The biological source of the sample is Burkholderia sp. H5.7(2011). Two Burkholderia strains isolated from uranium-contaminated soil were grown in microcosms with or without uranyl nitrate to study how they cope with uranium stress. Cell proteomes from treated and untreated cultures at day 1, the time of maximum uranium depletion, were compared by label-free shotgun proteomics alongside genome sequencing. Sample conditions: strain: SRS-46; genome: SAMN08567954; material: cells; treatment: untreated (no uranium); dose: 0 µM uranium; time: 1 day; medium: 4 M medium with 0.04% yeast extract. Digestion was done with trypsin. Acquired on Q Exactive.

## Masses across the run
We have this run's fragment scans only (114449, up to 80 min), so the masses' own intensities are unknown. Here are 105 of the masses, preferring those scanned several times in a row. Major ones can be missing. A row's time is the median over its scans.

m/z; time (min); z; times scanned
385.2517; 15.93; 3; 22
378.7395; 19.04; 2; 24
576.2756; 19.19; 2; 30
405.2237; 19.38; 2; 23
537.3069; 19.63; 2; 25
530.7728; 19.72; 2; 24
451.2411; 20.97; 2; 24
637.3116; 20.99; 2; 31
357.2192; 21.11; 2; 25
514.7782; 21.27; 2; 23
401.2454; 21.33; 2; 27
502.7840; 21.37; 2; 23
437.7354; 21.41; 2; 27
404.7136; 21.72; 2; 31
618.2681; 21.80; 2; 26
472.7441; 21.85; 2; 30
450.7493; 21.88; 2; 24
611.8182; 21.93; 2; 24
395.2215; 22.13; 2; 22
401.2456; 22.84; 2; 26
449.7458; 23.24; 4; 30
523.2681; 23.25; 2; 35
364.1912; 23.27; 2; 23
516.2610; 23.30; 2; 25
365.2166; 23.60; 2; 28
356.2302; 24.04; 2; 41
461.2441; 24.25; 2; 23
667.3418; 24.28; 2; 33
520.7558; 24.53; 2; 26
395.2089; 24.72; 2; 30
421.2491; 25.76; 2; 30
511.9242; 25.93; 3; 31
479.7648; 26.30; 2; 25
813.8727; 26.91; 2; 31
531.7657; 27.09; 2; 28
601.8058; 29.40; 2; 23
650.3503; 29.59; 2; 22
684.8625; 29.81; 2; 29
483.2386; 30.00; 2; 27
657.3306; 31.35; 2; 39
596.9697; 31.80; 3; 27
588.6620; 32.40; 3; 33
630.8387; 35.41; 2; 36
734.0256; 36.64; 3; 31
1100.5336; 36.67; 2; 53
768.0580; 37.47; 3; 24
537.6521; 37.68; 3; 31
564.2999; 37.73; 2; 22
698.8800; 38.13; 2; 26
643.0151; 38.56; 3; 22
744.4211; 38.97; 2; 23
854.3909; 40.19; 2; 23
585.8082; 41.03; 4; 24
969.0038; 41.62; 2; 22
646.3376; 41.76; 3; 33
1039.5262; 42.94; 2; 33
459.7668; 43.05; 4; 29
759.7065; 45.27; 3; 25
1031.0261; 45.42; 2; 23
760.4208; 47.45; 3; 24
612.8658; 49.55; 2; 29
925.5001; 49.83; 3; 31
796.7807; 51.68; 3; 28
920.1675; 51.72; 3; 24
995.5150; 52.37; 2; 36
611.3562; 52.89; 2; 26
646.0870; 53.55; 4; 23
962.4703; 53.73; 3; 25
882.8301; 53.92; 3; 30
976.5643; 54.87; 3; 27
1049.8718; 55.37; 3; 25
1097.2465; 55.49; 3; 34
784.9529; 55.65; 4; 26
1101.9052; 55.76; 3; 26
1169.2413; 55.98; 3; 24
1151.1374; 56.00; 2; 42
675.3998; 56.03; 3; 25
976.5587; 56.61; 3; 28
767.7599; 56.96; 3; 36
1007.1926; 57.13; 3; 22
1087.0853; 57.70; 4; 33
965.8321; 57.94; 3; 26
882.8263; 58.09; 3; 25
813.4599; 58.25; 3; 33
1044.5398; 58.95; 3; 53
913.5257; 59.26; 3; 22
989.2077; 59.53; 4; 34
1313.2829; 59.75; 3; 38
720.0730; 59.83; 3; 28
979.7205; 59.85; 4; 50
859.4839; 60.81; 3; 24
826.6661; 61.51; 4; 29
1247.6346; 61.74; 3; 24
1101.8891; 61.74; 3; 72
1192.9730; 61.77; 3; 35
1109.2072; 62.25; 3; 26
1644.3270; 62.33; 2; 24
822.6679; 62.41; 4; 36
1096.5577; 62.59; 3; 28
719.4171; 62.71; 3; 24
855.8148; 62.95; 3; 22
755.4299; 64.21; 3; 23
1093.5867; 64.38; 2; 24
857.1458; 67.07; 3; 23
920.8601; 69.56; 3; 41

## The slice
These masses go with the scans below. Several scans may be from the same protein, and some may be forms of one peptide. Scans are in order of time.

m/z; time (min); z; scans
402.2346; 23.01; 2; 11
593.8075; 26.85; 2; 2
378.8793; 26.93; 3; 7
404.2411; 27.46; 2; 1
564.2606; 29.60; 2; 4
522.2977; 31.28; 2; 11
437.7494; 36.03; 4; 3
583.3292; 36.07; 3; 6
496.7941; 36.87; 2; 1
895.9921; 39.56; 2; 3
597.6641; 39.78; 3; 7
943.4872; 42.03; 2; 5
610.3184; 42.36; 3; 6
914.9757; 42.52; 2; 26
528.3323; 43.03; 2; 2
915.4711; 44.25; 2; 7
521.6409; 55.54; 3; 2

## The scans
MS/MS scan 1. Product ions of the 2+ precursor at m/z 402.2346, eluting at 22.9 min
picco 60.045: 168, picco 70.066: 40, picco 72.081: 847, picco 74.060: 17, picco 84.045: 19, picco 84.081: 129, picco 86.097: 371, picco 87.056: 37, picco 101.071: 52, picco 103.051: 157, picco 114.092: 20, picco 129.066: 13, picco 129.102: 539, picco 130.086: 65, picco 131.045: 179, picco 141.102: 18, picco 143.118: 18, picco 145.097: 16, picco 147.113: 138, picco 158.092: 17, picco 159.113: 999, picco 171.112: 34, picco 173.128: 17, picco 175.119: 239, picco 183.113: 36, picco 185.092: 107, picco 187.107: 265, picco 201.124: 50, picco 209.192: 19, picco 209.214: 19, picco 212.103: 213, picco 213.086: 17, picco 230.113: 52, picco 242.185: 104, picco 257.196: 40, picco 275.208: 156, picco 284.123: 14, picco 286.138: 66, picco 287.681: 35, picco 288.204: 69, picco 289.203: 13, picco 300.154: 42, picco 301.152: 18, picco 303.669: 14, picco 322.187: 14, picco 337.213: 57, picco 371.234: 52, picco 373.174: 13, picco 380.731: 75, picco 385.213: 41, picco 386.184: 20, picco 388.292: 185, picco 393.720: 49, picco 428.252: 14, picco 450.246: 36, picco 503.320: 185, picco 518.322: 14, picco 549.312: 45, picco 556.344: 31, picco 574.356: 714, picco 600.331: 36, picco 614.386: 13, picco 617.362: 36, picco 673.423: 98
Peptide candidates:
1) (carb)-SVADIKK: good, 85%
2) something else: speculative, 15%
From: Small ribosomal subunit protein uS15 (rpsO, A0A095G4H4, Burkholderia cepacia)
Fragment assignments:
picco 60.045: 168 imm S, picco 70.066: 40 none, picco 72.081: 847 imm V, picco 74.060: 17 none, picco 84.045: 19 none, picco 84.081: 129 imm K-NH3, picco 86.097: 371 imm L/I, picco 87.056: 37 none, picco 101.071: 52 none, picco 103.051: 157 a1, picco 114.092: 20 none, picco 129.066: 13 none, picco 129.102: 539 y1-H2O, picco 130.086: 65 y1-NH3, picco 131.045: 179 b1, picco 141.102: 18 none, picco 143.118: 18 internal VA-CO, picco 145.097: 16 none, picco 147.113: 138 y1, picco 158.092: 17 none, picco 159.113: 999 none, picco 171.112: 34 internal VA, picco 173.128: 17 none, picco 175.119: 239 none, picco 183.113: 36 none, picco 185.092: 107 none, picco 187.107: 265 none, picco 201.124: 50 none, picco 209.192: 19 none, picco 209.214: 19 none, picco 212.103: 213 b2-H2O, picco 213.086: 17 none, picco 230.113: 52 b2, picco 242.185: 104 internal IK, picco 257.196: 40 y2-H2O, picco 275.208: 156 y2, picco 284.123: 14 none, picco 286.138: 66 internal VAD, picco 287.681: 35 y5++, picco 288.204: 69 none, picco 289.203: 13 none, picco 300.154: 42 internal ADI, picco 301.152: 18 b3, picco 303.669: 14 none, picco 322.187: 14 none, picco 337.213: 57 y6++, picco 371.234: 52 none, picco 373.174: 13 none, picco 380.731: 75 none, picco 385.213: 41 none, picco 386.184: 20 none, picco 388.292: 185 y3, picco 393.720: 49 p-NH3++, picco 428.252: 14 internal ADIK, picco 450.246: 36 none, picco 503.320: 185 y4, picco 518.322: 14 none, picco 549.312: 45 none, picco 556.344: 31 y5-H2O, picco 574.356: 714 y5, picco 600.331: 36 none, picco 614.386: 13 none, picco 617.362: 36 none, picco 673.423: 98 y6

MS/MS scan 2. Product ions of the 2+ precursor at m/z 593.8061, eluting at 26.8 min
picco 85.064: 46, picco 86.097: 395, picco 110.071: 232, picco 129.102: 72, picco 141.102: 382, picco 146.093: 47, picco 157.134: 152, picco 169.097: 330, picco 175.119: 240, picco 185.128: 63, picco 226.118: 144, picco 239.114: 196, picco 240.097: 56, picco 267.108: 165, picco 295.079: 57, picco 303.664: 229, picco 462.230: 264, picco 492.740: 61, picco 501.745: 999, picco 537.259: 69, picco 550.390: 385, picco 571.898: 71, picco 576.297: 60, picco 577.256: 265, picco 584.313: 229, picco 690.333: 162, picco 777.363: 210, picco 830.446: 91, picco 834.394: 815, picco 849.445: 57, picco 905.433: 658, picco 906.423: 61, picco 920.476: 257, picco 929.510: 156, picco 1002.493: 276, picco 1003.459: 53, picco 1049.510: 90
Peptide candidates:
1) IAPAGSLDASER: firm, 99%
From: non-specific serine/threonine protein kinase (WS90_31990, A0A103Z3Q5, Burkholderia cepacia)
Fragment assignments:
picco 85.064: 46 none, picco 86.097: 395 imm L/I, picco 110.071: 232 none, picco 129.102: 72 none, picco 141.102: 382 internal AP-CO, picco 146.093: 47 none, picco 157.134: 152 a2, picco 169.097: 330 internal AP, picco 175.119: 240 y1, picco 185.128: 63 b2, picco 226.118: 144 internal PAG, picco 239.114: 196 none, picco 240.097: 56 none, picco 267.108: 165 none, picco 295.079: 57 none, picco 303.664: 229 none, picco 462.230: 264 y4, picco 492.740: 61 y10-H2O++, picco 501.745: 999 y10++, picco 537.259: 69 y11++, picco 550.390: 385 none, picco 571.898: 71 none, picco 576.297: 60 none, picco 577.256: 265 y5, picco 584.313: 229 none, picco 690.333: 162 y6, picco 777.363: 210 none, picco 830.446: 91 none, picco 834.394: 815 y8, picco 849.445: 57 none, picco 905.433: 658 y9, picco 906.423: 61 none, picco 920.476: 257 none, picco 929.510: 156 none, picco 1002.493: 276 none, picco 1003.459: 53 none, picco 1049.510: 90 none

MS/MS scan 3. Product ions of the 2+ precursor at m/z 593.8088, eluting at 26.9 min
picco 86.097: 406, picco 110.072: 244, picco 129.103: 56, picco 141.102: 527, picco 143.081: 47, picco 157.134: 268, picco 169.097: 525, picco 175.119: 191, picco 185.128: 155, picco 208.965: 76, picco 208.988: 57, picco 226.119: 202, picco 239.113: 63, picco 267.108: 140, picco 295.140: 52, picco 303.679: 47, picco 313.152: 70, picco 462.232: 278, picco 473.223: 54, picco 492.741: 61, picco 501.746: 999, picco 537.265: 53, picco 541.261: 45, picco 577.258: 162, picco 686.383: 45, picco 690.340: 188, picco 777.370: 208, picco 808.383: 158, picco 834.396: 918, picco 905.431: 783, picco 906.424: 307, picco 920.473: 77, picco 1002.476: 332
Same precursor as scan 2 and at about the same time. Shared peaks include scan 2's y1, y4, y5, y6, y8, y9, y10++ and y11++.
Peptide candidates:
1) IAPAGSLDASER: firm, 99%
From: non-specific serine/threonine protein kinase (WS90_31990, A0A103Z3Q5, Burkholderia cepacia)
Fragment assignments:
picco 86.097: 406 imm L/I, picco 110.072: 244 none, picco 129.103: 56 none, picco 141.102: 527 internal AP-CO, picco 143.081: 47 none, picco 157.134: 268 a2, picco 169.097: 525 internal AP, picco 175.119: 191 y1, picco 185.128: 155 b2, picco 208.965: 76 none, picco 208.988: 57 none, picco 226.119: 202 internal PAG, picco 239.113: 63 none, picco 267.108: 140 none, picco 295.140: 52 none, picco 303.679: 47 none, picco 313.152: 70 internal PAGS, picco 462.232: 278 y4, picco 473.223: 54 none, picco 492.741: 61 y10-H2O++, picco 501.746: 999 y10++, picco 537.265: 53 y11++, picco 541.261: 45 internal PAGSLD, picco 577.258: 162 y5, picco 686.383: 45 none, picco 690.340: 188 y6, picco 777.370: 208 y7, picco 808.383: 158 none, picco 834.396: 918 y8, picco 905.431: 783 y9, picco 906.424: 307 none, picco 920.473: 77 none, picco 1002.476: 332 y10

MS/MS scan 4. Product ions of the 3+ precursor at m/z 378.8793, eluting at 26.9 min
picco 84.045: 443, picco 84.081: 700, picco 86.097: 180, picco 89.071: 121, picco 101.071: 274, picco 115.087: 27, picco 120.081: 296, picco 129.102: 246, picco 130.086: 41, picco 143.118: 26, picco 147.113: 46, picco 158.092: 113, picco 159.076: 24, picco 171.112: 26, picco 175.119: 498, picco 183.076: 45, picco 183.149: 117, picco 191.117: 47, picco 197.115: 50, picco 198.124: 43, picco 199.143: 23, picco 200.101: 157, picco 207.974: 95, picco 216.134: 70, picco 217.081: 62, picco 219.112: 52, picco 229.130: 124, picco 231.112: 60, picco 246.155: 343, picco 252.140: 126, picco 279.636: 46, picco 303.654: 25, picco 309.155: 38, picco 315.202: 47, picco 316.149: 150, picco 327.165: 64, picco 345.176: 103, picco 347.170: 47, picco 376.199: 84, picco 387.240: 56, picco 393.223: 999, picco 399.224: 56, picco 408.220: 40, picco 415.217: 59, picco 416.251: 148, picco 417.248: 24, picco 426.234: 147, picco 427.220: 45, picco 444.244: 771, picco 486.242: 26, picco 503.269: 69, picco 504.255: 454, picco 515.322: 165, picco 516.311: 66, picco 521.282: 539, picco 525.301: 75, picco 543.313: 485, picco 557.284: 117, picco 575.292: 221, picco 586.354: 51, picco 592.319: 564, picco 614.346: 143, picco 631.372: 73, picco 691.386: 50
Peptide candidates:
1) KSEVVAQFAR: firm, 99%
From: Small ribosomal subunit protein uS15 (rpsO, A0A095G4H4, Burkholderia cepacia)
Fragment assignments:
picco 84.045: 443 imm E-H2O, picco 84.081: 700 imm K-NH3, picco 86.097: 180 none, picco 89.071: 121 none, picco 101.071: 274 imm Q, picco 115.087: 27 none, picco 120.081: 296 imm F, picco 129.102: 246 none, picco 130.086: 41 none, picco 143.118: 26 internal VA-CO, picco 147.113: 46 none, picco 158.092: 113 y1-NH3, picco 159.076: 24 none, picco 171.112: 26 internal VA, picco 175.119: 498 y1, picco 183.076: 45 none, picco 183.149: 117 none, picco 191.117: 47 internal FA-CO, picco 197.115: 50 y3++, picco 198.124: 43 b2-H2O, picco 199.143: 23 internal VV, picco 200.101: 157 internal AQ, picco 207.974: 95 none, picco 216.134: 70 b2, picco 217.081: 62 internal SE, picco 219.112: 52 internal FA, picco 229.130: 124 y2-NH3, picco 231.112: 60 none, picco 246.155: 343 y2, picco 252.140: 126 none, picco 279.636: 46 none, picco 303.654: 25 none, picco 309.155: 38 none, picco 315.202: 47 none, picco 316.149: 150 internal SEV, picco 327.165: 64 b3-H2O, picco 345.176: 103 b3, picco 347.170: 47 internal AQF, picco 376.199: 84 y3-NH3, picco 387.240: 56 none, picco 393.223: 999 y3, picco 399.224: 56 internal EVVA, picco 408.220: 40 none, picco 415.217: 59 internal SEVV, picco 416.251: 148 a4, picco 417.248: 24 none, picco 426.234: 147 b4-H2O, picco 427.220: 45 b4-NH3, picco 444.244: 771 b4, picco 486.242: 26 none, picco 503.269: 69 y4-H2O, picco 504.255: 454 y4-NH3, picco 515.322: 165 none, picco 516.311: 66 none, picco 521.282: 539 y4, picco 525.301: 75 b5-H2O, picco 543.313: 485 b5, picco 557.284: 117 none, picco 575.292: 221 y5-NH3, picco 586.354: 51 a6, picco 592.319: 564 y5, picco 614.346: 143 b6, picco 631.372: 73 none, picco 691.386: 50 y6

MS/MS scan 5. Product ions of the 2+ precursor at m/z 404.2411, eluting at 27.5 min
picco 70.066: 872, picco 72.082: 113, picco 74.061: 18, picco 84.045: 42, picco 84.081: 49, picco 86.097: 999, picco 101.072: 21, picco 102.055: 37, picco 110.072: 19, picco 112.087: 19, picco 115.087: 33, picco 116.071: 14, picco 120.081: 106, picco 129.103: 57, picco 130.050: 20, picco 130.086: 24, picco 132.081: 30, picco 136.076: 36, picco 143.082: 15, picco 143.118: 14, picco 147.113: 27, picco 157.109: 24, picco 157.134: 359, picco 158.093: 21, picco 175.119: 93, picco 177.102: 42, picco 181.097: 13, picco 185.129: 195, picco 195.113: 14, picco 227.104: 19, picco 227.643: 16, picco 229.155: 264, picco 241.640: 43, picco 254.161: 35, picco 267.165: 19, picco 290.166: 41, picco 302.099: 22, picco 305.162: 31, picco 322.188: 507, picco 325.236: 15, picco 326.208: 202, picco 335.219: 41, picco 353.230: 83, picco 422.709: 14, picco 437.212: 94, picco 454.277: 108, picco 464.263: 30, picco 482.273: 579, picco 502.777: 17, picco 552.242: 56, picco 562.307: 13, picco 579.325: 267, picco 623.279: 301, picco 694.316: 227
Peptide candidates:
1) RPVEPPL: good, 95%
From: Membrane protein (VL15_01645, A0A0J5X6T1, Burkholderia cepacia)
Fragment assignments:
picco 70.066: 872 imm P, picco 72.082: 113 imm V, picco 74.061: 18 none, picco 84.045: 42 imm E-H2O, picco 84.081: 49 none, picco 86.097: 999 imm L/I, picco 101.072: 21 none, picco 102.055: 37 imm E, picco 110.072: 19 none, picco 112.087: 19 imm R-NH3, picco 115.087: 33 none, picco 116.071: 14 none, picco 120.081: 106 none, picco 129.103: 57 none, picco 130.050: 20 none, picco 130.086: 24 none, picco 132.081: 30 none, picco 136.076: 36 none, picco 143.082: 15 none, picco 143.118: 14 none, picco 147.113: 27 none, picco 157.109: 24 none, picco 157.134: 359 none, picco 158.093: 21 none, picco 175.119: 93 none, picco 177.102: 42 none, picco 181.097: 13 none, picco 185.129: 195 none, picco 195.113: 14 internal PP, picco 227.104: 19 internal EP, picco 227.643: 16 none, picco 229.155: 264 y2, picco 241.640: 43 b4++, picco 254.161: 35 b2, picco 267.165: 19 none, picco 290.166: 41 b5++, picco 302.099: 22 none, picco 305.162: 31 none, picco 322.188: 507 none, picco 325.236: 15 a3, picco 326.208: 202 y3, picco 335.219: 41 b3-H2O, picco 353.230: 83 b3, picco 422.709: 14 none, picco 437.212: 94 none, picco 454.277: 108 a4, picco 464.263: 30 b4-H2O, picco 482.273: 579 b4, picco 502.777: 17 none, picco 552.242: 56 none, picco 562.307: 13 none, picco 579.325: 267 b5, picco 623.279: 301 none, picco 694.316: 227 none

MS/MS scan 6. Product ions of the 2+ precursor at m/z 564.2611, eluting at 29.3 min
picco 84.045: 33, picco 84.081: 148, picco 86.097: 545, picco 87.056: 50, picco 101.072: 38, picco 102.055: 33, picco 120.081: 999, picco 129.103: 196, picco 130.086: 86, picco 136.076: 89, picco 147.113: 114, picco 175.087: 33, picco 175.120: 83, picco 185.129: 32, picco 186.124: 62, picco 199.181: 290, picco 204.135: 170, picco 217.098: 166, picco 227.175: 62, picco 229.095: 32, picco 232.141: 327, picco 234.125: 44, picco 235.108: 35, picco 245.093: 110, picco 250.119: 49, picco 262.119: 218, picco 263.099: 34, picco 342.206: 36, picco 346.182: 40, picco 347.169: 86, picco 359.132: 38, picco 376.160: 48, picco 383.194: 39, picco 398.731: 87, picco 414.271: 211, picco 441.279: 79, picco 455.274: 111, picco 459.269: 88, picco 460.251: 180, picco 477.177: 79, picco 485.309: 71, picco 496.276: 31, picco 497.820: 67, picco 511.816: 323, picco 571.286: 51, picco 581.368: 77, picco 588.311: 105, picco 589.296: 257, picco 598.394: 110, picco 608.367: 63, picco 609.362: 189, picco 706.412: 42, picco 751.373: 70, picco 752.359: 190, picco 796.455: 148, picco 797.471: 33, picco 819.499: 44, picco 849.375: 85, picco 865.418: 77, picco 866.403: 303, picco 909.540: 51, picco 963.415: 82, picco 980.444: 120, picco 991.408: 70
Peptide candidates:
1) FDNYEVNAR: firm, 99%
From: Membrane protein (VL15_28795, A0A0J5WMA2, Burkholderia cepacia)
Fragment assignments:
picco 84.045: 33 imm E-H2O, picco 84.081: 148 none, picco 86.097: 545 none, picco 87.056: 50 imm N, picco 101.072: 38 none, picco 102.055: 33 imm E, picco 120.081: 999 imm F, picco 129.103: 196 none, picco 130.086: 86 none, picco 136.076: 89 imm Y, picco 147.113: 114 none, picco 175.087: 33 none, picco 175.120: 83 y1, picco 185.129: 32 none, picco 186.124: 62 none, picco 199.181: 290 none, picco 204.135: 170 none, picco 217.098: 166 none, picco 227.175: 62 none, picco 229.095: 32 none, picco 232.141: 327 none, picco 234.125: 44 none, picco 235.108: 35 a2, picco 245.093: 110 b2-H2O, picco 250.119: 49 none, picco 262.119: 218 none, picco 263.099: 34 b2, picco 342.206: 36 none, picco 346.182: 40 none, picco 347.169: 86 none, picco 359.132: 38 b3-H2O, picco 376.160: 48 none, picco 383.194: 39 none, picco 398.731: 87 none, picco 414.271: 211 none, picco 441.279: 79 none, picco 455.274: 111 none, picco 459.269: 88 y4, picco 460.251: 180 none, picco 477.177: 79 none, picco 485.309: 71 none, picco 496.276: 31 none, picco 497.820: 67 none, picco 511.816: 323 none, picco 571.286: 51 y5-NH3, picco 581.368: 77 none, picco 588.311: 105 y5, picco 589.296: 257 none, picco 598.394: 110 none, picco 608.367: 63 none, picco 609.362: 189 none, picco 706.412: 42 none, picco 751.373: 70 y6, picco 752.359: 190 none, picco 796.455: 148 none, picco 797.471: 33 none, picco 819.499: 44 none, picco 849.375: 85 none, picco 865.418: 77 y7, picco 866.403: 303 none, picco 909.540: 51 none, picco 963.415: 82 y8-NH3, picco 980.444: 120 y8, picco 991.408: 70 none

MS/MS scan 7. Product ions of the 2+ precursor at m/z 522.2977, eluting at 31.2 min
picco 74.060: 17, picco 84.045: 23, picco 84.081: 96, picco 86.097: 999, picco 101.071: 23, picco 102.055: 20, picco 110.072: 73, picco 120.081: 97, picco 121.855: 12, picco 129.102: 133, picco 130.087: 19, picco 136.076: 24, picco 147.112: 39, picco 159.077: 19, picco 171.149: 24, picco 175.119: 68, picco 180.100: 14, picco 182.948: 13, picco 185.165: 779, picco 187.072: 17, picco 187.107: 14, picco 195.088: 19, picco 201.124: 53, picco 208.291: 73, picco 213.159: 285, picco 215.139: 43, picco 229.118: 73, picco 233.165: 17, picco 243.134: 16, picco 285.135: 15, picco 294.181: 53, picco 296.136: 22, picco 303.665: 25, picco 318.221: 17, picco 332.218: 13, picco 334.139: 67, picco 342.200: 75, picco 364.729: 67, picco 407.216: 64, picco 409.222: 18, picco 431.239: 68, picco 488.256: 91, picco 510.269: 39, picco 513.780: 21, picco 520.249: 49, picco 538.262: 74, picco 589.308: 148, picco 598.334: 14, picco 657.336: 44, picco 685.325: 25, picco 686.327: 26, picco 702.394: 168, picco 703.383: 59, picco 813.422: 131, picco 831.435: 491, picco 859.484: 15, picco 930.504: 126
Peptide candidates:
1) IVELTGHFK: firm, 99%
From: Small ribosomal subunit protein uS15 (rpsO, A0A095G4H4, Burkholderia cepacia)
Fragment assignments:
picco 74.060: 17 imm T, picco 84.045: 23 imm E-H2O, picco 84.081: 96 imm K-NH3, picco 86.097: 999 imm L/I, picco 101.071: 23 none, picco 102.055: 20 imm E, picco 110.072: 73 imm H, picco 120.081: 97 imm F, picco 121.855: 12 none, picco 129.102: 133 y1-H2O, picco 130.087: 19 y1-NH3, picco 136.076: 24 none, picco 147.112: 39 y1, picco 159.077: 19 internal TG, picco 171.149: 24 none, picco 175.119: 68 none, picco 180.100: 14 none, picco 182.948: 13 none, picco 185.165: 779 a2, picco 187.072: 17 none, picco 187.107: 14 none, picco 195.088: 19 internal GH, picco 201.124: 53 internal VE-CO, picco 208.291: 73 none, picco 213.159: 285 b2, picco 215.139: 43 internal LT, picco 229.118: 73 internal VE, picco 233.165: 17 none, picco 243.134: 16 internal EL, picco 285.135: 15 internal HF, picco 294.181: 53 y2, picco 296.136: 22 internal TGH, picco 303.665: 25 none, picco 318.221: 17 none, picco 332.218: 13 none, picco 334.139: 67 none, picco 342.200: 75 b3, picco 364.729: 67 none, picco 407.216: 64 y7-H2O++, picco 409.222: 18 none, picco 431.239: 68 y3, picco 488.256: 91 y4, picco 510.269: 39 none, picco 513.780: 21 p-NH3++, picco 520.249: 49 none, picco 538.262: 74 none, picco 589.308: 148 y5, picco 598.334: 14 none, picco 657.336: 44 none, picco 685.325: 25 none, picco 686.327: 26 none, picco 702.394: 168 y6, picco 703.383: 59 none, picco 813.422: 131 y7-H2O, picco 831.435: 491 y7, picco 859.484: 15 none, picco 930.504: 126 y8

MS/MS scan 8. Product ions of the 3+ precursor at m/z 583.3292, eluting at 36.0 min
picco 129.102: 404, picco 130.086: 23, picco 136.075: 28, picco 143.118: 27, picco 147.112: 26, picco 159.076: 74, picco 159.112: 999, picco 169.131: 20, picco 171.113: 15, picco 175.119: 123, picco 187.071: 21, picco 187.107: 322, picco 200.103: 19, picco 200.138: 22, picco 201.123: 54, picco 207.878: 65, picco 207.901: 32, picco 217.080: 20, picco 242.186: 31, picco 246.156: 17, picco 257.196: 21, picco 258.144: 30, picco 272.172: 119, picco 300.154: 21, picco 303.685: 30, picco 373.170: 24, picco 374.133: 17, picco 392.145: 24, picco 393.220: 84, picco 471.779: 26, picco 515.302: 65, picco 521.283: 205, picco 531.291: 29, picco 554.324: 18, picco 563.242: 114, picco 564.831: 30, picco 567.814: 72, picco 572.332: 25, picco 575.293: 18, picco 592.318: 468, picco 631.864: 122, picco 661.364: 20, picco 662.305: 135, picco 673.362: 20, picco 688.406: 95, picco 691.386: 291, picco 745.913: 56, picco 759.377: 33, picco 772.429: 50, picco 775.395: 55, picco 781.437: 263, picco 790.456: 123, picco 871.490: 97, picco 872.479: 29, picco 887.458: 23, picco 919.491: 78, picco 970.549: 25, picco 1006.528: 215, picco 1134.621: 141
Against scan 4, the neutral mass is about 613.35 Da heavier. Shared peaks include scan 4's y1, y2, y3, y4, y5 and y6.
Peptide candidates:
1) SVADIKKSEVVAQFAR: firm, 99%
From: Small ribosomal subunit protein uS15 (rpsO, A0A095G4H4, Burkholderia cepacia)
Fragment assignments:
picco 129.102: 404 none, picco 130.086: 23 none, picco 136.075: 28 none, picco 143.118: 27 internal VA-CO, picco 147.112: 26 none, picco 159.076: 74 internal AD-CO, picco 159.112: 999 a2, picco 169.131: 20 none, picco 171.113: 15 internal VA, picco 175.119: 123 y1, picco 187.071: 21 internal AD, picco 187.107: 322 b2, picco 200.103: 19 internal AQ, picco 200.138: 22 none, picco 201.123: 54 none, picco 207.878: 65 none, picco 207.901: 32 none, picco 217.080: 20 internal SE, picco 242.186: 31 internal IK, picco 246.156: 17 y2, picco 257.196: 21 internal KK, picco 258.144: 30 b3, picco 272.172: 119 none, picco 300.154: 21 internal ADI, picco 303.685: 30 none, picco 373.170: 24 b4, picco 374.133: 17 none, picco 392.145: 24 none, picco 393.220: 84 y3, picco 471.779: 26 none, picco 515.302: 65 none, picco 521.283: 205 y4, picco 531.291: 29 none, picco 554.324: 18 none, picco 563.242: 114 none, picco 564.831: 30 none, picco 567.814: 72 y10++, picco 572.332: 25 none, picco 575.293: 18 y5-NH3, picco 592.318: 468 y5, picco 631.864: 122 y11++, picco 661.364: 20 none, picco 662.305: 135 none, picco 673.362: 20 none, picco 688.406: 95 y12++, picco 691.386: 291 y6, picco 745.913: 56 y13++, picco 759.377: 33 none, picco 772.429: 50 y14-H2O++, picco 775.395: 55 none, picco 781.437: 263 y14++, picco 790.456: 123 y7, picco 871.490: 97 none, picco 872.479: 29 none, picco 887.458: 23 none, picco 919.491: 78 y8, picco 970.549: 25 none, picco 1006.528: 215 y9, picco 1134.621: 141 y10

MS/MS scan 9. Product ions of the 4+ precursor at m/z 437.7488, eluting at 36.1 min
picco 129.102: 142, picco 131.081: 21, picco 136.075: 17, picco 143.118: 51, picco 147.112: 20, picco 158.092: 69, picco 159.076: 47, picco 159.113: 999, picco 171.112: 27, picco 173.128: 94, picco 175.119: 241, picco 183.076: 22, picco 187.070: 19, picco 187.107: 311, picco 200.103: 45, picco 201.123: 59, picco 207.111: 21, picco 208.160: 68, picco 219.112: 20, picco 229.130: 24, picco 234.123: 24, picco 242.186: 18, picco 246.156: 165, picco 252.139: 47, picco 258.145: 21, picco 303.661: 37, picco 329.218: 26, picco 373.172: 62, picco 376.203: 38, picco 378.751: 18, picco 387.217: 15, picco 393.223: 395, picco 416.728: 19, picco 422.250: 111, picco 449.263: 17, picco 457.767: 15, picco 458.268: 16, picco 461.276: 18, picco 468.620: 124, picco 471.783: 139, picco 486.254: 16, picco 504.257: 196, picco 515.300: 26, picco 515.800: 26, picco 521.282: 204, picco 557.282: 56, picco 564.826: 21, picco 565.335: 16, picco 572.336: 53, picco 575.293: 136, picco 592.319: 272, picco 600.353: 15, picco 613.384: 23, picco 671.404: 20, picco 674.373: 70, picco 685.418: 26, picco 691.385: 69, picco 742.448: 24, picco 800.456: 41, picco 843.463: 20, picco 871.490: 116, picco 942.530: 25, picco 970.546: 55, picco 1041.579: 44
Same neutral mass as scan 8, in a different charge state and at about the same time. The peaks in common include scan 8's b3, b4, y1, y2, y3, y4, y5 and y6.
Peptide candidates:
1) SVADIKKSEVVAQFAR: firm, 99%
From: Small ribosomal subunit protein uS15 (rpsO, A0A095G4H4, Burkholderia cepacia)
Fragment assignments:
picco 129.102: 142 none, picco 131.081: 21 none, picco 136.075: 17 none, picco 143.118: 51 internal VA-CO, picco 147.112: 20 none, picco 158.092: 69 y1-NH3, picco 159.076: 47 internal AD-CO, picco 159.113: 999 a2, picco 171.112: 27 internal VA, picco 173.128: 94 none, picco 175.119: 241 y1, picco 183.076: 22 none, picco 187.070: 19 internal AD, picco 187.107: 311 b2, picco 200.103: 45 internal AQ, picco 201.123: 59 none, picco 207.111: 21 none, picco 208.160: 68 none, picco 219.112: 20 internal FA, picco 229.130: 24 y2-NH3, picco 234.123: 24 none, picco 242.186: 18 internal IK, picco 246.156: 165 y2, picco 252.139: 47 none, picco 258.145: 21 b3, picco 303.661: 37 none, picco 329.218: 26 none, picco 373.172: 62 b4, picco 376.203: 38 y3-NH3, picco 378.751: 18 none, picco 387.217: 15 y7-NH3++, picco 393.223: 395 y3, picco 416.728: 19 none, picco 422.250: 111 none, picco 449.263: 17 none, picco 457.767: 15 none, picco 458.268: 16 none, picco 461.276: 18 none, picco 468.620: 124 none, picco 471.783: 139 none, picco 486.254: 16 b5, picco 504.257: 196 y4-NH3, picco 515.300: 26 none, picco 515.800: 26 none, picco 521.282: 204 y4, picco 557.282: 56 none, picco 564.826: 21 none, picco 565.335: 16 none, picco 572.336: 53 none, picco 575.293: 136 y5-NH3, picco 592.319: 272 y5, picco 600.353: 15 none, picco 613.384: 23 none, picco 671.404: 20 none, picco 674.373: 70 none, picco 685.418: 26 none, picco 691.385: 69 y6, picco 742.448: 24 b7, picco 800.456: 41 none, picco 843.463: 20 none, picco 871.490: 116 none, picco 942.530: 25 none, picco 970.546: 55 none, picco 1041.579: 44 none

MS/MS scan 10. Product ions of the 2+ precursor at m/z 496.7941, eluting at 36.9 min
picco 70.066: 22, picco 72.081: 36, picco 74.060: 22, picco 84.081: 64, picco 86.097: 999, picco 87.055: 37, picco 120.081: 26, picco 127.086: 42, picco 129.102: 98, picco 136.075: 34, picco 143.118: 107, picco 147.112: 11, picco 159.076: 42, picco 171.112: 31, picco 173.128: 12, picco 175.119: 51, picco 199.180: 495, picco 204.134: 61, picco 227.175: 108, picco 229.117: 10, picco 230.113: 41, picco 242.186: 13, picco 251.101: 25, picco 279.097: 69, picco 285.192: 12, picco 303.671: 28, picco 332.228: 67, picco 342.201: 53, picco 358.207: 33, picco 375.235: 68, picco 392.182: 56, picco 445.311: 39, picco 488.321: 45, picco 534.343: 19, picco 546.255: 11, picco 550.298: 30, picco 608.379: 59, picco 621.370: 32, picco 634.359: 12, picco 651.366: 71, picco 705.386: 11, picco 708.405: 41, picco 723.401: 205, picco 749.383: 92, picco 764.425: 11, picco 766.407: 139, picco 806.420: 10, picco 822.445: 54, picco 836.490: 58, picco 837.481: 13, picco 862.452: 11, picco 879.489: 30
Peptide candidates:
1) LLDYLK(carb)GK: good, 90%
From: Small ribosomal subunit protein uS15 (rpsO, A0A095G4H4, Burkholderia cepacia)
Fragment assignments:
picco 70.066: 22 none, picco 72.081: 36 none, picco 74.060: 22 none, picco 84.081: 64 imm K-NH3, picco 86.097: 999 imm L/I, picco 87.055: 37 none, picco 120.081: 26 none, picco 127.086: 42 none, picco 129.102: 98 y1-H2O, picco 136.075: 34 imm Y, picco 143.118: 107 none, picco 147.112: 11 y1, picco 159.076: 42 none, picco 171.112: 31 none, picco 173.128: 12 none, picco 175.119: 51 none, picco 199.180: 495 a2, picco 204.134: 61 y2, picco 227.175: 108 b2, picco 229.117: 10 internal LD, picco 230.113: 41 none, picco 242.186: 13 none, picco 251.101: 25 internal DY-CO, picco 279.097: 69 internal DY, picco 285.192: 12 internal LK(carb), picco 303.671: 28 none, picco 332.228: 67 none, picco 342.201: 53 b3, picco 358.207: 33 y3-NH3, picco 375.235: 68 y3, picco 392.182: 56 internal LDY, picco 445.311: 39 none, picco 488.321: 45 y4, picco 534.343: 19 none, picco 546.255: 11 none, picco 550.298: 30 none, picco 608.379: 59 none, picco 621.370: 32 none, picco 634.359: 12 y5-NH3, picco 651.366: 71 none, picco 705.386: 11 none, picco 708.405: 41 none, picco 723.401: 205 none, picco 749.383: 92 y6-NH3, picco 764.425: 11 none, picco 766.407: 139 y6, picco 806.420: 10 none, picco 822.445: 54 none, picco 836.490: 58 none, picco 837.481: 13 none, picco 862.452: 11 none, picco 879.489: 30 y7

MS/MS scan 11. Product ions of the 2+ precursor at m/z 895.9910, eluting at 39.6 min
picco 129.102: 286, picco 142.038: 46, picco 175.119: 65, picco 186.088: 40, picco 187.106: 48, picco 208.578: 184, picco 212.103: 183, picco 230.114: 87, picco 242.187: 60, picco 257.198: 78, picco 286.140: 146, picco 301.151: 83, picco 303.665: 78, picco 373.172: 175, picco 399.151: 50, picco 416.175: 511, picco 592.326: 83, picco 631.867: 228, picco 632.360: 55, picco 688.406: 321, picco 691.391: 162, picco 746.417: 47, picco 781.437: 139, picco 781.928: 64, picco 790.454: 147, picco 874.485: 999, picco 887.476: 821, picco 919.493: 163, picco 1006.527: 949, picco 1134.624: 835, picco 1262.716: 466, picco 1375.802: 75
Against scan 9, the neutral mass is about 43.00 Da heavier. The peaks in common include scan 9's y1, y5 and y6. Moved by the same mass: scan 9's b2 to 230.114, b3 to 301.151, b4 to 416.175.
Peptide candidates:
1) (carb)-SVADIKKSEVVAQFAR: good, 90%
From: Small ribosomal subunit protein uS15 (rpsO, A0A095G4H4, Burkholderia cepacia)
Fragment assignments:
picco 129.102: 286 none, picco 142.038: 46 none, picco 175.119: 65 y1, picco 186.088: 40 none, picco 187.106: 48 none, picco 208.578: 184 none, picco 212.103: 183 b2-H2O, picco 230.114: 87 b2, picco 242.187: 60 internal IK, picco 257.198: 78 internal KK, picco 286.140: 146 internal VAD, picco 301.151: 83 b3, picco 303.665: 78 none, picco 373.172: 175 none, picco 399.151: 50 none, picco 416.175: 511 b4, picco 592.326: 83 y5, picco 631.867: 228 y11++, picco 632.360: 55 none, picco 688.406: 321 y12++, picco 691.391: 162 y6, picco 746.417: 47 none, picco 781.437: 139 y14++, picco 781.928: 64 none, picco 790.454: 147 y7, picco 874.485: 999 none, picco 887.476: 821 p-NH3++, picco 919.493: 163 y8, picco 1006.527: 949 y9, picco 1134.624: 835 y10, picco 1262.716: 466 y11, picco 1375.802: 75 y12

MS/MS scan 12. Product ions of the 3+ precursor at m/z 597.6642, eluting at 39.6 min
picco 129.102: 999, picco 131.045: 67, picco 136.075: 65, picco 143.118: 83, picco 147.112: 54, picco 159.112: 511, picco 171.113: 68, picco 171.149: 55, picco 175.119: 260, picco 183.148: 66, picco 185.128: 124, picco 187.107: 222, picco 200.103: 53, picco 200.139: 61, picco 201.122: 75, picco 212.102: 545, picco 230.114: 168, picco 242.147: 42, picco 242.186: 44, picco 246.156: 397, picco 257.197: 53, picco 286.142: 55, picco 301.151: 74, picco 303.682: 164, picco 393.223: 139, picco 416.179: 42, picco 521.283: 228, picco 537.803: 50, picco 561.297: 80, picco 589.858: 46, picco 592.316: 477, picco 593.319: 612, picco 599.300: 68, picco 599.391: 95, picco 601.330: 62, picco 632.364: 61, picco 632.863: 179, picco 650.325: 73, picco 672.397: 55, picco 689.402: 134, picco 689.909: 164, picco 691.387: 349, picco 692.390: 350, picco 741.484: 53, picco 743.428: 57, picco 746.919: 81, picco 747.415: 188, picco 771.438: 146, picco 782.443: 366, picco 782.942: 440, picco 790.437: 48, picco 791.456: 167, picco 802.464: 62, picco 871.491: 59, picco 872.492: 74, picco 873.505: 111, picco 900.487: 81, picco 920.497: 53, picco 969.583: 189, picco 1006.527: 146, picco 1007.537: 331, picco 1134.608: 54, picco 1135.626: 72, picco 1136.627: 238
Same neutral mass as scan 11, in a different charge state and at about the same time. Recurring here: scan 11's b2, b3, b4, y1, y5, y6 and y9.
Peptide candidates:
1) (carb)-SVADIKKSEVVAQFAR: good, 90%
From: Small ribosomal subunit protein uS15 (rpsO, A0A095G4H4, Burkholderia cepacia)
Fragment assignments:
picco 129.102: 999 none, picco 131.045: 67 b1, picco 136.075: 65 none, picco 143.118: 83 none, picco 147.112: 54 none, picco 159.112: 511 none, picco 171.113: 68 none, picco 171.149: 55 none, picco 175.119: 260 y1, picco 183.148: 66 none, picco 185.128: 124 none, picco 187.107: 222 none, picco 200.103: 53 none, picco 200.139: 61 none, picco 201.122: 75 none, picco 212.102: 545 b2-H2O, picco 230.114: 168 b2, picco 242.147: 42 none, picco 242.186: 44 none, picco 246.156: 397 y2, picco 257.197: 53 none, picco 286.142: 55 internal VAD, picco 301.151: 74 b3, picco 303.682: 164 none, picco 393.223: 139 y3, picco 416.179: 42 b4, picco 521.283: 228 y4, picco 537.803: 50 none, picco 561.297: 80 none, picco 589.858: 46 none, picco 592.316: 477 y5, picco 593.319: 612 none, picco 599.300: 68 none, picco 599.391: 95 none, picco 601.330: 62 none, picco 632.364: 61 none, picco 632.863: 179 none, picco 650.325: 73 none, picco 672.397: 55 none, picco 689.402: 134 none, picco 689.909: 164 none, picco 691.387: 349 y6, picco 692.390: 350 none, picco 741.484: 53 none, picco 743.428: 57 none, picco 746.919: 81 none, picco 747.415: 188 none, picco 771.438: 146 none, picco 782.443: 366 none, picco 782.942: 440 none, picco 790.437: 48 none, picco 791.456: 167 none, picco 802.464: 62 none, picco 871.491: 59 none, picco 872.492: 74 b8, picco 873.505: 111 none, picco 900.487: 81 none, picco 920.497: 53 none, picco 969.583: 189 none, picco 1006.527: 146 y9, picco 1007.537: 331 none, picco 1134.608: 54 none, picco 1135.626: 72 none, picco 1136.627: 238 none

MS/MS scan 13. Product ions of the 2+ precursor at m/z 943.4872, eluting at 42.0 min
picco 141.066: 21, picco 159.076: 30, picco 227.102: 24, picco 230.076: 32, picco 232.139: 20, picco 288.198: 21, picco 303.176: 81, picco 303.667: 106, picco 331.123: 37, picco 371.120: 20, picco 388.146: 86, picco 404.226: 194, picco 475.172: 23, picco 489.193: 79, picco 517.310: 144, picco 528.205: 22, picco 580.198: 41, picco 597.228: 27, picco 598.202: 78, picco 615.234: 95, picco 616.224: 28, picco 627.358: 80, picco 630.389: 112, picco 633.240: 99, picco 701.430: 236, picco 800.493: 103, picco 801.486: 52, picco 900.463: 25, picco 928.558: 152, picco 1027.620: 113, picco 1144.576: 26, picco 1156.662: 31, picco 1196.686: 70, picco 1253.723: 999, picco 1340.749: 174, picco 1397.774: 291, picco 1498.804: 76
Peptide candidates: not identified

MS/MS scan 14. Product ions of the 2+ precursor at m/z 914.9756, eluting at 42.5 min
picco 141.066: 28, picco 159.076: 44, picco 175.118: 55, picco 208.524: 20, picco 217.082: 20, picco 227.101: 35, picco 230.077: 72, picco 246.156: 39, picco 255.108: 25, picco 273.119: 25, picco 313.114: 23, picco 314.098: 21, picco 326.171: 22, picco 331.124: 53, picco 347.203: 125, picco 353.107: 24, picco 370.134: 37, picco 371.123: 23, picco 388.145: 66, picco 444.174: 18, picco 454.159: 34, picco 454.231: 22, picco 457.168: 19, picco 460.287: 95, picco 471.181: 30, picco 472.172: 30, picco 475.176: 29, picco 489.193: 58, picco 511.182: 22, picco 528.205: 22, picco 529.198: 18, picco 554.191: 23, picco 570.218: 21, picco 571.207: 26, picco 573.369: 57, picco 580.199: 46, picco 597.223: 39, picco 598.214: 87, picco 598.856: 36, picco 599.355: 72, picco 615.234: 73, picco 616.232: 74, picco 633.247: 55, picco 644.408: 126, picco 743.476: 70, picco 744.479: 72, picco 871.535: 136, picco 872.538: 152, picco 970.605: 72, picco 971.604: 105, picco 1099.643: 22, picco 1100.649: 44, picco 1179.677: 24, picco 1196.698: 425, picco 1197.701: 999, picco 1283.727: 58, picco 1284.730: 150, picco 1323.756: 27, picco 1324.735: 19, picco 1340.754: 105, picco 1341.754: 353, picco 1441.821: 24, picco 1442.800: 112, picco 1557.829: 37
Peptide candidates:
1) GTNDTGSPEVQVALLTAR: firm, 99%
From: Small ribosomal subunit protein uS15 (rpsO, A0A095G4H4, Burkholderia cepacia)
Fragment assignments:
picco 141.066: 28 b2-H2O, picco 159.076: 44 b2, picco 175.118: 55 y1, picco 208.524: 20 none, picco 217.082: 20 internal DT, picco 227.101: 35 internal PE, picco 230.077: 72 internal ND, picco 246.156: 39 y2, picco 255.108: 25 b3-H2O, picco 273.119: 25 b3, picco 313.114: 23 internal TND-H2O, picco 314.098: 21 none, picco 326.171: 22 internal PEV, picco 331.124: 53 internal TND, picco 347.203: 125 y3, picco 353.107: 24 none, picco 370.134: 37 b4-H2O, picco 371.123: 23 b4-NH3, picco 388.145: 66 b4, picco 444.174: 18 none, picco 454.159: 34 none, picco 454.231: 22 internal PEVQ, picco 457.168: 19 none, picco 460.287: 95 y4, picco 471.181: 30 b5-H2O, picco 472.172: 30 b5-NH3, picco 475.176: 29 none, picco 489.193: 58 b5, picco 511.182: 22 none, picco 528.205: 22 b6-H2O, picco 529.198: 18 none, picco 554.191: 23 none, picco 570.218: 21 none, picco 571.207: 26 none, picco 573.369: 57 y5, picco 580.199: 46 none, picco 597.223: 39 none, picco 598.214: 87 none, picco 598.856: 36 y11++, picco 599.355: 72 none, picco 615.234: 73 b7-H2O, picco 616.232: 74 none, picco 633.247: 55 b7, picco 644.408: 126 y6, picco 743.476: 70 y7, picco 744.479: 72 none, picco 871.535: 136 y8, picco 872.538: 152 y8 M+1, picco 970.605: 72 y9, picco 971.604: 105 none, picco 1099.643: 22 y10, picco 1100.649: 44 none, picco 1179.677: 24 y11-NH3, picco 1196.698: 425 y11, picco 1197.701: 999 none, picco 1283.727: 58 y12, picco 1284.730: 150 none, picco 1323.756: 27 none, picco 1324.735: 19 none, picco 1340.754: 105 y13, picco 1341.754: 353 none, picco 1441.821: 24 none, picco 1442.800: 112 none, picco 1557.829: 37 none

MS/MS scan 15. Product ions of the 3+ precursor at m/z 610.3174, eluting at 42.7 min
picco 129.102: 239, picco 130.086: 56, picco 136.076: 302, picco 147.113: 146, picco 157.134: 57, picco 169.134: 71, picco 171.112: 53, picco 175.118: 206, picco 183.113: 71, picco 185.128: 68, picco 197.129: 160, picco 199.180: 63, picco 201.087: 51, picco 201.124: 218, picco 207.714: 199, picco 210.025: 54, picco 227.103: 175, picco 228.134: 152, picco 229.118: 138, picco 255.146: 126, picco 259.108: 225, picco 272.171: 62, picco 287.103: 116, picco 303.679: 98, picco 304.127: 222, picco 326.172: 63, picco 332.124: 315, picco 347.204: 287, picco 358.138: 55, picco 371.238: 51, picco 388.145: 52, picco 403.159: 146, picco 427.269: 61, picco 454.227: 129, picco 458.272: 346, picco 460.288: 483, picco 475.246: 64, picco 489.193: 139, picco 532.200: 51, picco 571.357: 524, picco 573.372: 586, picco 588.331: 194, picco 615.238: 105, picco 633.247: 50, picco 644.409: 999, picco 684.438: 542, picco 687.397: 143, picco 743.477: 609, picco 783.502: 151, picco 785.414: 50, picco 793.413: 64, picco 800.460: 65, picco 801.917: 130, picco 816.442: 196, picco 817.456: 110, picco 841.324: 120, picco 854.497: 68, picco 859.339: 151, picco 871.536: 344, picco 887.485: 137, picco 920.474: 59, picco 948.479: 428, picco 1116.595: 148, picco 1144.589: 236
Same neutral mass as scan 14, in a different charge state and at about the same time. Recurring here: scan 14's b7, y1, y3, y4, y5, y6, y7 and y8.
Peptide candidates:
1) GTNDTGSPEVQVALLTAR: firm, 99%
From: Small ribosomal subunit protein uS15 (rpsO, A0A095G4H4, Burkholderia cepacia)
Fragment assignments:
picco 129.102: 239 none, picco 130.086: 56 none, picco 136.076: 302 none, picco 147.113: 146 none, picco 157.134: 57 none, picco 169.134: 71 none, picco 171.112: 53 none, picco 175.118: 206 y1, picco 183.113: 71 none, picco 185.128: 68 none, picco 197.129: 160 none, picco 199.180: 63 none, picco 201.087: 51 none, picco 201.124: 218 none, picco 207.714: 199 none, picco 210.025: 54 none, picco 227.103: 175 none, picco 228.134: 152 none, picco 229.118: 138 none, picco 255.146: 126 none, picco 259.108: 225 none, picco 272.171: 62 none, picco 287.103: 116 none, picco 303.679: 98 none, picco 304.127: 222 none, picco 326.172: 63 internal PEV, picco 332.124: 315 none, picco 347.204: 287 y3, picco 358.138: 55 none, picco 371.238: 51 none, picco 388.145: 52 b4, picco 403.159: 146 none, picco 427.269: 61 y8-H2O++, picco 454.227: 129 internal PEVQ, picco 458.272: 346 none, picco 460.288: 483 y4, picco 475.246: 64 none, picco 489.193: 139 b5, picco 532.200: 51 none, picco 571.357: 524 none, picco 573.372: 586 y5, picco 588.331: 194 none, picco 615.238: 105 b7-H2O, picco 633.247: 50 b7, picco 644.409: 999 y6, picco 684.438: 542 none, picco 687.397: 143 none, picco 743.477: 609 y7, picco 783.502: 151 none, picco 785.414: 50 none, picco 793.413: 64 none, picco 800.460: 65 none, picco 801.917: 130 none, picco 816.442: 196 none, picco 817.456: 110 none, picco 841.324: 120 b9-H2O, picco 854.497: 68 none, picco 859.339: 151 b9, picco 871.536: 344 y8, picco 887.485: 137 none, picco 920.474: 59 none, picco 948.479: 428 none, picco 1116.595: 148 none, picco 1144.589: 236 none

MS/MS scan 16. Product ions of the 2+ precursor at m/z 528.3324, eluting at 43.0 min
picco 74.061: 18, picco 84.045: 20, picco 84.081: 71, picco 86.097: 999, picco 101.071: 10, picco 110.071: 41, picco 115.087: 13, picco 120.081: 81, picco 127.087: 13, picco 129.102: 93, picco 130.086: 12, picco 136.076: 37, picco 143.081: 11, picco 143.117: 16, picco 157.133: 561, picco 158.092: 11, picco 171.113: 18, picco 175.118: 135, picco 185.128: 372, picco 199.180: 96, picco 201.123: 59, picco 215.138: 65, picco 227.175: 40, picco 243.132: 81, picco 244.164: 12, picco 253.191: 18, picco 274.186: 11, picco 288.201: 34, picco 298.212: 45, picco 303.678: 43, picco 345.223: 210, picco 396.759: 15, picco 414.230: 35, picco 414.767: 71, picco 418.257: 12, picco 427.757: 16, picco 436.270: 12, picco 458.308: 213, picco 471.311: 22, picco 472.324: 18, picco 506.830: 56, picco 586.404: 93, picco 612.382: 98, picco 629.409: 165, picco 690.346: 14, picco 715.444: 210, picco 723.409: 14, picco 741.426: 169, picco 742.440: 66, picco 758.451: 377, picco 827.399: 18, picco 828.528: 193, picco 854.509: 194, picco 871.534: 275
Peptide candidates:
1) ALIEK(carb)LGLR: good, 90%
From: Small ribosomal subunit protein uS15 (rpsO, A0A095G4H4, Burkholderia cepacia)
Fragment assignments:
picco 74.061: 18 none, picco 84.045: 20 imm E-H2O, picco 84.081: 71 none, picco 86.097: 999 imm L/I, picco 101.071: 10 none, picco 110.071: 41 none, picco 115.087: 13 none, picco 120.081: 81 none, picco 127.087: 13 none, picco 129.102: 93 none, picco 130.086: 12 none, picco 136.076: 37 none, picco 143.081: 11 none, picco 143.117: 16 internal LG-CO, picco 157.133: 561 a2, picco 158.092: 11 y1-NH3, picco 171.113: 18 internal LG, picco 175.118: 135 y1, picco 185.128: 372 b2, picco 199.180: 96 internal LI-CO, picco 201.123: 59 none, picco 215.138: 65 internal IE-CO, picco 227.175: 40 internal LI, picco 243.132: 81 internal IE, picco 244.164: 12 none, picco 253.191: 18 none, picco 274.186: 11 none, picco 288.201: 34 y2, picco 298.212: 45 b3, picco 303.678: 43 none, picco 345.223: 210 y3, picco 396.759: 15 none, picco 414.230: 35 none, picco 414.767: 71 none, picco 418.257: 12 none, picco 427.757: 16 y7-NH3++, picco 436.270: 12 y7++, picco 458.308: 213 y4, picco 471.311: 22 none, picco 472.324: 18 none, picco 506.830: 56 none, picco 586.404: 93 none, picco 612.382: 98 y5-NH3, picco 629.409: 165 y5, picco 690.346: 14 none, picco 715.444: 210 none, picco 723.409: 14 none, picco 741.426: 169 y6-NH3, picco 742.440: 66 none, picco 758.451: 377 y6, picco 827.399: 18 none, picco 828.528: 193 none, picco 854.509: 194 y7-NH3, picco 871.534: 275 y7

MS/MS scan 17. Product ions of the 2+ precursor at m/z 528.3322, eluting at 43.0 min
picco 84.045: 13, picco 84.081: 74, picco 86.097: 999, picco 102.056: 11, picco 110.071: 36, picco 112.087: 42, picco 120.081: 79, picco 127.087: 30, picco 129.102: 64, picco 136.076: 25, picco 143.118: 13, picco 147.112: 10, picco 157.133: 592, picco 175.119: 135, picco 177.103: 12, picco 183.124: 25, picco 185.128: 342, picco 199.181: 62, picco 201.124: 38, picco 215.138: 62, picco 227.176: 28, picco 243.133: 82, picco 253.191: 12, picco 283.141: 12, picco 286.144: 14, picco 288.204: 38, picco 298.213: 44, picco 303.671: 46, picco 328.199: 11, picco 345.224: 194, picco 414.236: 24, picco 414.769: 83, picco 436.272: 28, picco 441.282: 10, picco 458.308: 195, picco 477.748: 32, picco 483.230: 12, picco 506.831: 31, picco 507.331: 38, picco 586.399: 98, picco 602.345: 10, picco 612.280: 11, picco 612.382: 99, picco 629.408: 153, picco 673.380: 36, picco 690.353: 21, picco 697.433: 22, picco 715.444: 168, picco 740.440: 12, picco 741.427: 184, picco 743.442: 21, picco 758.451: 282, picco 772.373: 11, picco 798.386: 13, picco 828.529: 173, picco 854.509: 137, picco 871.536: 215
The same precursor as scan 16 and at about the same time. Recurring here: scan 16's y1, y2, y3, y4, y5, y6, y7 and y7++.
Peptide candidates:
1) ALIEK(carb)LGLR: good, 90%
From: Small ribosomal subunit protein uS15 (rpsO, A0A095G4H4, Burkholderia cepacia)
Fragment assignments:
picco 84.045: 13 imm E-H2O, picco 84.081: 74 none, picco 86.097: 999 imm L/I, picco 102.056: 11 imm E, picco 110.071: 36 none, picco 112.087: 42 imm R-NH3, picco 120.081: 79 none, picco 127.087: 30 none, picco 129.102: 64 none, picco 136.076: 25 none, picco 143.118: 13 none, picco 147.112: 10 none, picco 157.133: 592 a2, picco 175.119: 135 y1, picco 177.103: 12 none, picco 183.124: 25 none, picco 185.128: 342 b2, picco 199.181: 62 internal LI-CO, picco 201.124: 38 none, picco 215.138: 62 internal IE-CO, picco 227.176: 28 internal LI, picco 243.133: 82 internal IE, picco 253.191: 12 none, picco 283.141: 12 none, picco 286.144: 14 none, picco 288.204: 38 y2, picco 298.213: 44 b3, picco 303.671: 46 none, picco 328.199: 11 y3-NH3, picco 345.224: 194 y3, picco 414.236: 24 internal IEK(carb), picco 414.769: 83 none, picco 436.272: 28 y7++, picco 441.282: 10 b8++, picco 458.308: 195 y4, picco 477.748: 32 none, picco 483.230: 12 none, picco 506.831: 31 none, picco 507.331: 38 none, picco 586.399: 98 none, picco 602.345: 10 none, picco 612.280: 11 none, picco 612.382: 99 y5-NH3, picco 629.408: 153 y5, picco 673.380: 36 none, picco 690.353: 21 none, picco 697.433: 22 none, picco 715.444: 168 none, picco 740.440: 12 y6-H2O, picco 741.427: 184 y6-NH3, picco 743.442: 21 none, picco 758.451: 282 y6, picco 772.373: 11 none, picco 798.386: 13 none, picco 828.529: 173 none, picco 854.509: 137 y7-NH3, picco 871.536: 215 y7

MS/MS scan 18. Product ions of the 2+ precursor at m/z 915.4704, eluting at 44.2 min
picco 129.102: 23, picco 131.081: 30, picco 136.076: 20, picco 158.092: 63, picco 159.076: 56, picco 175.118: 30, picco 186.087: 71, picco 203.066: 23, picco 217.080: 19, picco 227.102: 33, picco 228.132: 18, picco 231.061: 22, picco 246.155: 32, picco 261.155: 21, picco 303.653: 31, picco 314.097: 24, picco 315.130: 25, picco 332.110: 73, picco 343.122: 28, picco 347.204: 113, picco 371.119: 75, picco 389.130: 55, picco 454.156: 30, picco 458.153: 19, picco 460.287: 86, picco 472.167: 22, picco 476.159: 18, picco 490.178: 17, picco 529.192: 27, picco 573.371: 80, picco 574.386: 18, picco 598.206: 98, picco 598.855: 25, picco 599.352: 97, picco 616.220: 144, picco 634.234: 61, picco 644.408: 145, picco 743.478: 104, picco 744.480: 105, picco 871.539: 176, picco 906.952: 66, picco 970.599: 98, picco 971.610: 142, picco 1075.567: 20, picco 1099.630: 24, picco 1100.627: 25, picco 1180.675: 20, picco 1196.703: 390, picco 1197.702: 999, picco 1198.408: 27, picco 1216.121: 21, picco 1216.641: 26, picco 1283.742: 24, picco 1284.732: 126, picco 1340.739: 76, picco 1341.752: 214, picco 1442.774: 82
Relative to scan 14, this peptide measures about 0.99 Da heavier. Recurring here: scan 14's y7, y8, y9, y10, y11, y11++, y12 and y13. Shifted by that mass: that scan's b4 to 389.130, b5 to 490.178, b7 to 634.234.
Peptide candidates:
1) GTN(deam)DTGSPEVQVALLTAR: firm, 98%
From: Small ribosomal subunit protein uS15 (rpsO, A0A095G4H4, Burkholderia cepacia)
Fragment assignments:
picco 129.102: 23 none, picco 131.081: 30 a2, picco 136.076: 20 none, picco 158.092: 63 y1-NH3, picco 159.076: 56 b2, picco 175.118: 30 y1, picco 186.087: 71 none, picco 203.066: 23 internal N(deam)D-CO, picco 217.080: 19 internal TN(deam), picco 227.102: 33 internal PE, picco 228.132: 18 internal VQ, picco 231.061: 22 internal N(deam)D, picco 246.155: 32 y2, picco 261.155: 21 none, picco 303.653: 31 none, picco 314.097: 24 internal TN(deam)D-H2O, picco 315.130: 25 none, picco 332.110: 73 internal TN(deam)D, picco 343.122: 28 none, picco 347.204: 113 y3, picco 371.119: 75 b4-H2O, picco 389.130: 55 b4, picco 454.156: 30 none, picco 458.153: 19 none, picco 460.287: 86 y4, picco 472.167: 22 b5-H2O, picco 476.159: 18 none, picco 490.178: 17 b5, picco 529.192: 27 b6-H2O, picco 573.371: 80 y5, picco 574.386: 18 none, picco 598.206: 98 none, picco 598.855: 25 y11++, picco 599.352: 97 none, picco 616.220: 144 b7-H2O, picco 634.234: 61 b7, picco 644.408: 145 y6, picco 743.478: 104 y7, picco 744.480: 105 none, picco 871.539: 176 y8, picco 906.952: 66 p-NH3++, picco 970.599: 98 y9, picco 971.610: 142 none, picco 1075.567: 20 none, picco 1099.630: 24 y10, picco 1100.627: 25 y10 M+1, picco 1180.675: 20 none, picco 1196.703: 390 y11, picco 1197.702: 999 none, picco 1198.408: 27 none, picco 1216.121: 21 none, picco 1216.641: 26 none, picco 1283.742: 24 y12, picco 1284.732: 126 none, picco 1340.739: 76 y13, picco 1341.752: 214 none, picco 1442.774: 82 none

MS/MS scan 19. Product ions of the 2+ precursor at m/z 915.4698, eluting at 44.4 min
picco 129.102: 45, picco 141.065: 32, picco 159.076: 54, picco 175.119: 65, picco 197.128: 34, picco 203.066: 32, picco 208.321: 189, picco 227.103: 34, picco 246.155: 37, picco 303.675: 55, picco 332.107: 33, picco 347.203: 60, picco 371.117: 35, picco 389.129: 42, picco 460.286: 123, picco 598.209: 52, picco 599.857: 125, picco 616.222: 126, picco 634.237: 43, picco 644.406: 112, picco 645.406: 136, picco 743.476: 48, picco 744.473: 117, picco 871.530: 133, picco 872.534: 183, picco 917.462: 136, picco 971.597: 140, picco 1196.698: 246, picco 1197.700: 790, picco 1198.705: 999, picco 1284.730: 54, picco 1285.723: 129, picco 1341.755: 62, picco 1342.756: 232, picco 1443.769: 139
Same precursor as scan 18 and at about the same time. Recurring here: that scan's y1, y2, y3, y4, y6, y7, y8 and y11.
Peptide candidates:
1) GTN(deam)DTGSPEVQVALLTAR: good, 85%
2) GTNDTGSPEVQ(deam)VALLTAR: speculative, 10%
The site of the modification is ambiguous.
From: Small ribosomal subunit protein uS15 (rpsO, A0A095G4H4, Burkholderia cepacia)
Fragment assignments (best match):
picco 129.102: 45 none, picco 141.065: 32 b2-H2O, picco 159.076: 54 b2, picco 175.119: 65 y1, picco 197.128: 34 none, picco 203.066: 32 none, picco 208.321: 189 none, picco 227.103: 34 none, picco 246.155: 37 y2, picco 303.675: 55 none, picco 332.107: 33 internal TN(deam)D, picco 347.203: 60 y3, picco 371.117: 35 b4-H2O, picco 389.129: 42 b4, picco 460.286: 123 y4, picco 598.209: 52 none, picco 599.857: 125 none, picco 616.222: 126 b7-H2O, picco 634.237: 43 b7, picco 644.406: 112 y6, picco 645.406: 136 none, picco 743.476: 48 y7, picco 744.473: 117 none, picco 871.530: 133 y8, picco 872.534: 183 none, picco 917.462: 136 none, picco 971.597: 140 none, picco 1196.698: 246 y11, picco 1197.700: 790 none, picco 1198.705: 999 none, picco 1284.730: 54 none, picco 1285.723: 129 none, picco 1341.755: 62 none, picco 1342.756: 232 none, picco 1443.769: 139 none

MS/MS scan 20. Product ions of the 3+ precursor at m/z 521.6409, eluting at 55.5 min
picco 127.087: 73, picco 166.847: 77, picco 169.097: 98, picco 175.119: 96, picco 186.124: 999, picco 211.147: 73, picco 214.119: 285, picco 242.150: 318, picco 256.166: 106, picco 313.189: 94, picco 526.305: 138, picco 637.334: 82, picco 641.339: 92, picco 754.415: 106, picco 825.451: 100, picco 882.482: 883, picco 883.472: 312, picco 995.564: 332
Peptide candidates:
1) NIVGALLGALDTLHR: firm, 98%
From: non-specific serine/threonine protein kinase (WS90_31990, A0A103Z3Q5, Burkholderia cepacia)
Fragment assignments:
picco 127.087: 73 none, picco 166.847: 77 none, picco 169.097: 98 none, picco 175.119: 96 y1, picco 186.124: 999 none, picco 211.147: 73 none, picco 214.119: 285 none, picco 242.150: 318 internal GAL, picco 256.166: 106 none, picco 313.189: 94 none, picco 526.305: 138 y4, picco 637.334: 82 none, picco 641.339: 92 y5, picco 754.415: 106 y6, picco 825.451: 100 y7, picco 882.482: 883 y8, picco 883.472: 312 none, picco 995.564: 332 y9

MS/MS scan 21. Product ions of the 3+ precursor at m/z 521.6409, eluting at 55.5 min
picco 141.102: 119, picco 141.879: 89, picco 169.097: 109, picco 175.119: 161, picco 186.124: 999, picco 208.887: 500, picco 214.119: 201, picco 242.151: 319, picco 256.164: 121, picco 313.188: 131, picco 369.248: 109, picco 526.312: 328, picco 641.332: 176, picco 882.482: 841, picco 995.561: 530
Same precursor as scan 20 and at about the same time. Shared peaks include scan 20's y1, y4, y5, y8 and y9.
Peptide candidates:
1) NIVGALLGALDTLHR: good, 90%
From: non-specific serine/threonine protein kinase (WS90_31990, A0A103Z3Q5, Burkholderia cepacia)
Fragment assignments:
picco 141.102: 119 none, picco 141.879: 89 none, picco 169.097: 109 none, picco 175.119: 161 y1, picco 186.124: 999 none, picco 208.887: 500 none, picco 214.119: 201 none, picco 242.151: 319 internal GAL, picco 256.164: 121 none, picco 313.188: 131 none, picco 369.248: 109 none, picco 526.312: 328 y4, picco 641.332: 176 y5, picco 882.482: 841 y8, picco 995.561: 530 y9

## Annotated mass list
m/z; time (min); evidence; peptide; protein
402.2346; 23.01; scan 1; (carb)-SVADIKK; rpsO
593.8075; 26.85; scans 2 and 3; IAPAGSLDASER; non-specific serine/threonine protein kinase (A0A103Z3Q5)
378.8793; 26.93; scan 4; KSEVVAQFAR; rpsO
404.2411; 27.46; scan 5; RPVEPPL; Membrane protein (A0A0J5X6T1)
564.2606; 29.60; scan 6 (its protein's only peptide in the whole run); FDNYEVNAR; Membrane protein (A0A0J5WMA2) (rests on one peptide)
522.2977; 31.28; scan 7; IVELTGHFK; rpsO
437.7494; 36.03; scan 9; SVADIKKSEVVAQFAR; rpsO
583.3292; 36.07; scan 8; SVADIKKSEVVAQFAR; rpsO
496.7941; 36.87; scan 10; LLDYLK(carb)GK; rpsO
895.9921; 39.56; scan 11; (carb)-SVADIKKSEVVAQFAR; rpsO
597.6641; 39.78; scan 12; (carb)-SVADIKKSEVVAQFAR; rpsO
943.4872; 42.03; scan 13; unknown; -
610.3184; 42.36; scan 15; GTNDTGSPEVQVALLTAR; rpsO
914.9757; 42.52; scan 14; GTNDTGSPEVQVALLTAR; rpsO
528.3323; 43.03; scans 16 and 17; ALIEK(carb)LGLR; rpsO
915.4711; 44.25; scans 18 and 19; GTN(deam)DTGSPEVQVALLTAR; rpsO
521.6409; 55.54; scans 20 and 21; NIVGALLGALDTLHR; non-specific serine/threonine protein kinase (A0A103Z3Q5)

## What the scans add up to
- Scans 1, 4, 7, 8, 9, 10, 11, 12, 14, 15, 16, 17, 18 and 19: 7 peptides of Small ribosomal subunit protein uS15 (rpsO, A0A095G4H4, Burkholderia cepacia). These scans cover residues 2-44, 66-73 and 80-88 of its 89 residues.
- Scans 2, 3, 20 and 21: 2 peptides of non-specific serine/threonine protein kinase (WS90_31990, A0A103Z3Q5, Burkholderia cepacia). These scans cover residues 156-170 and 664-675 of its 793 residues.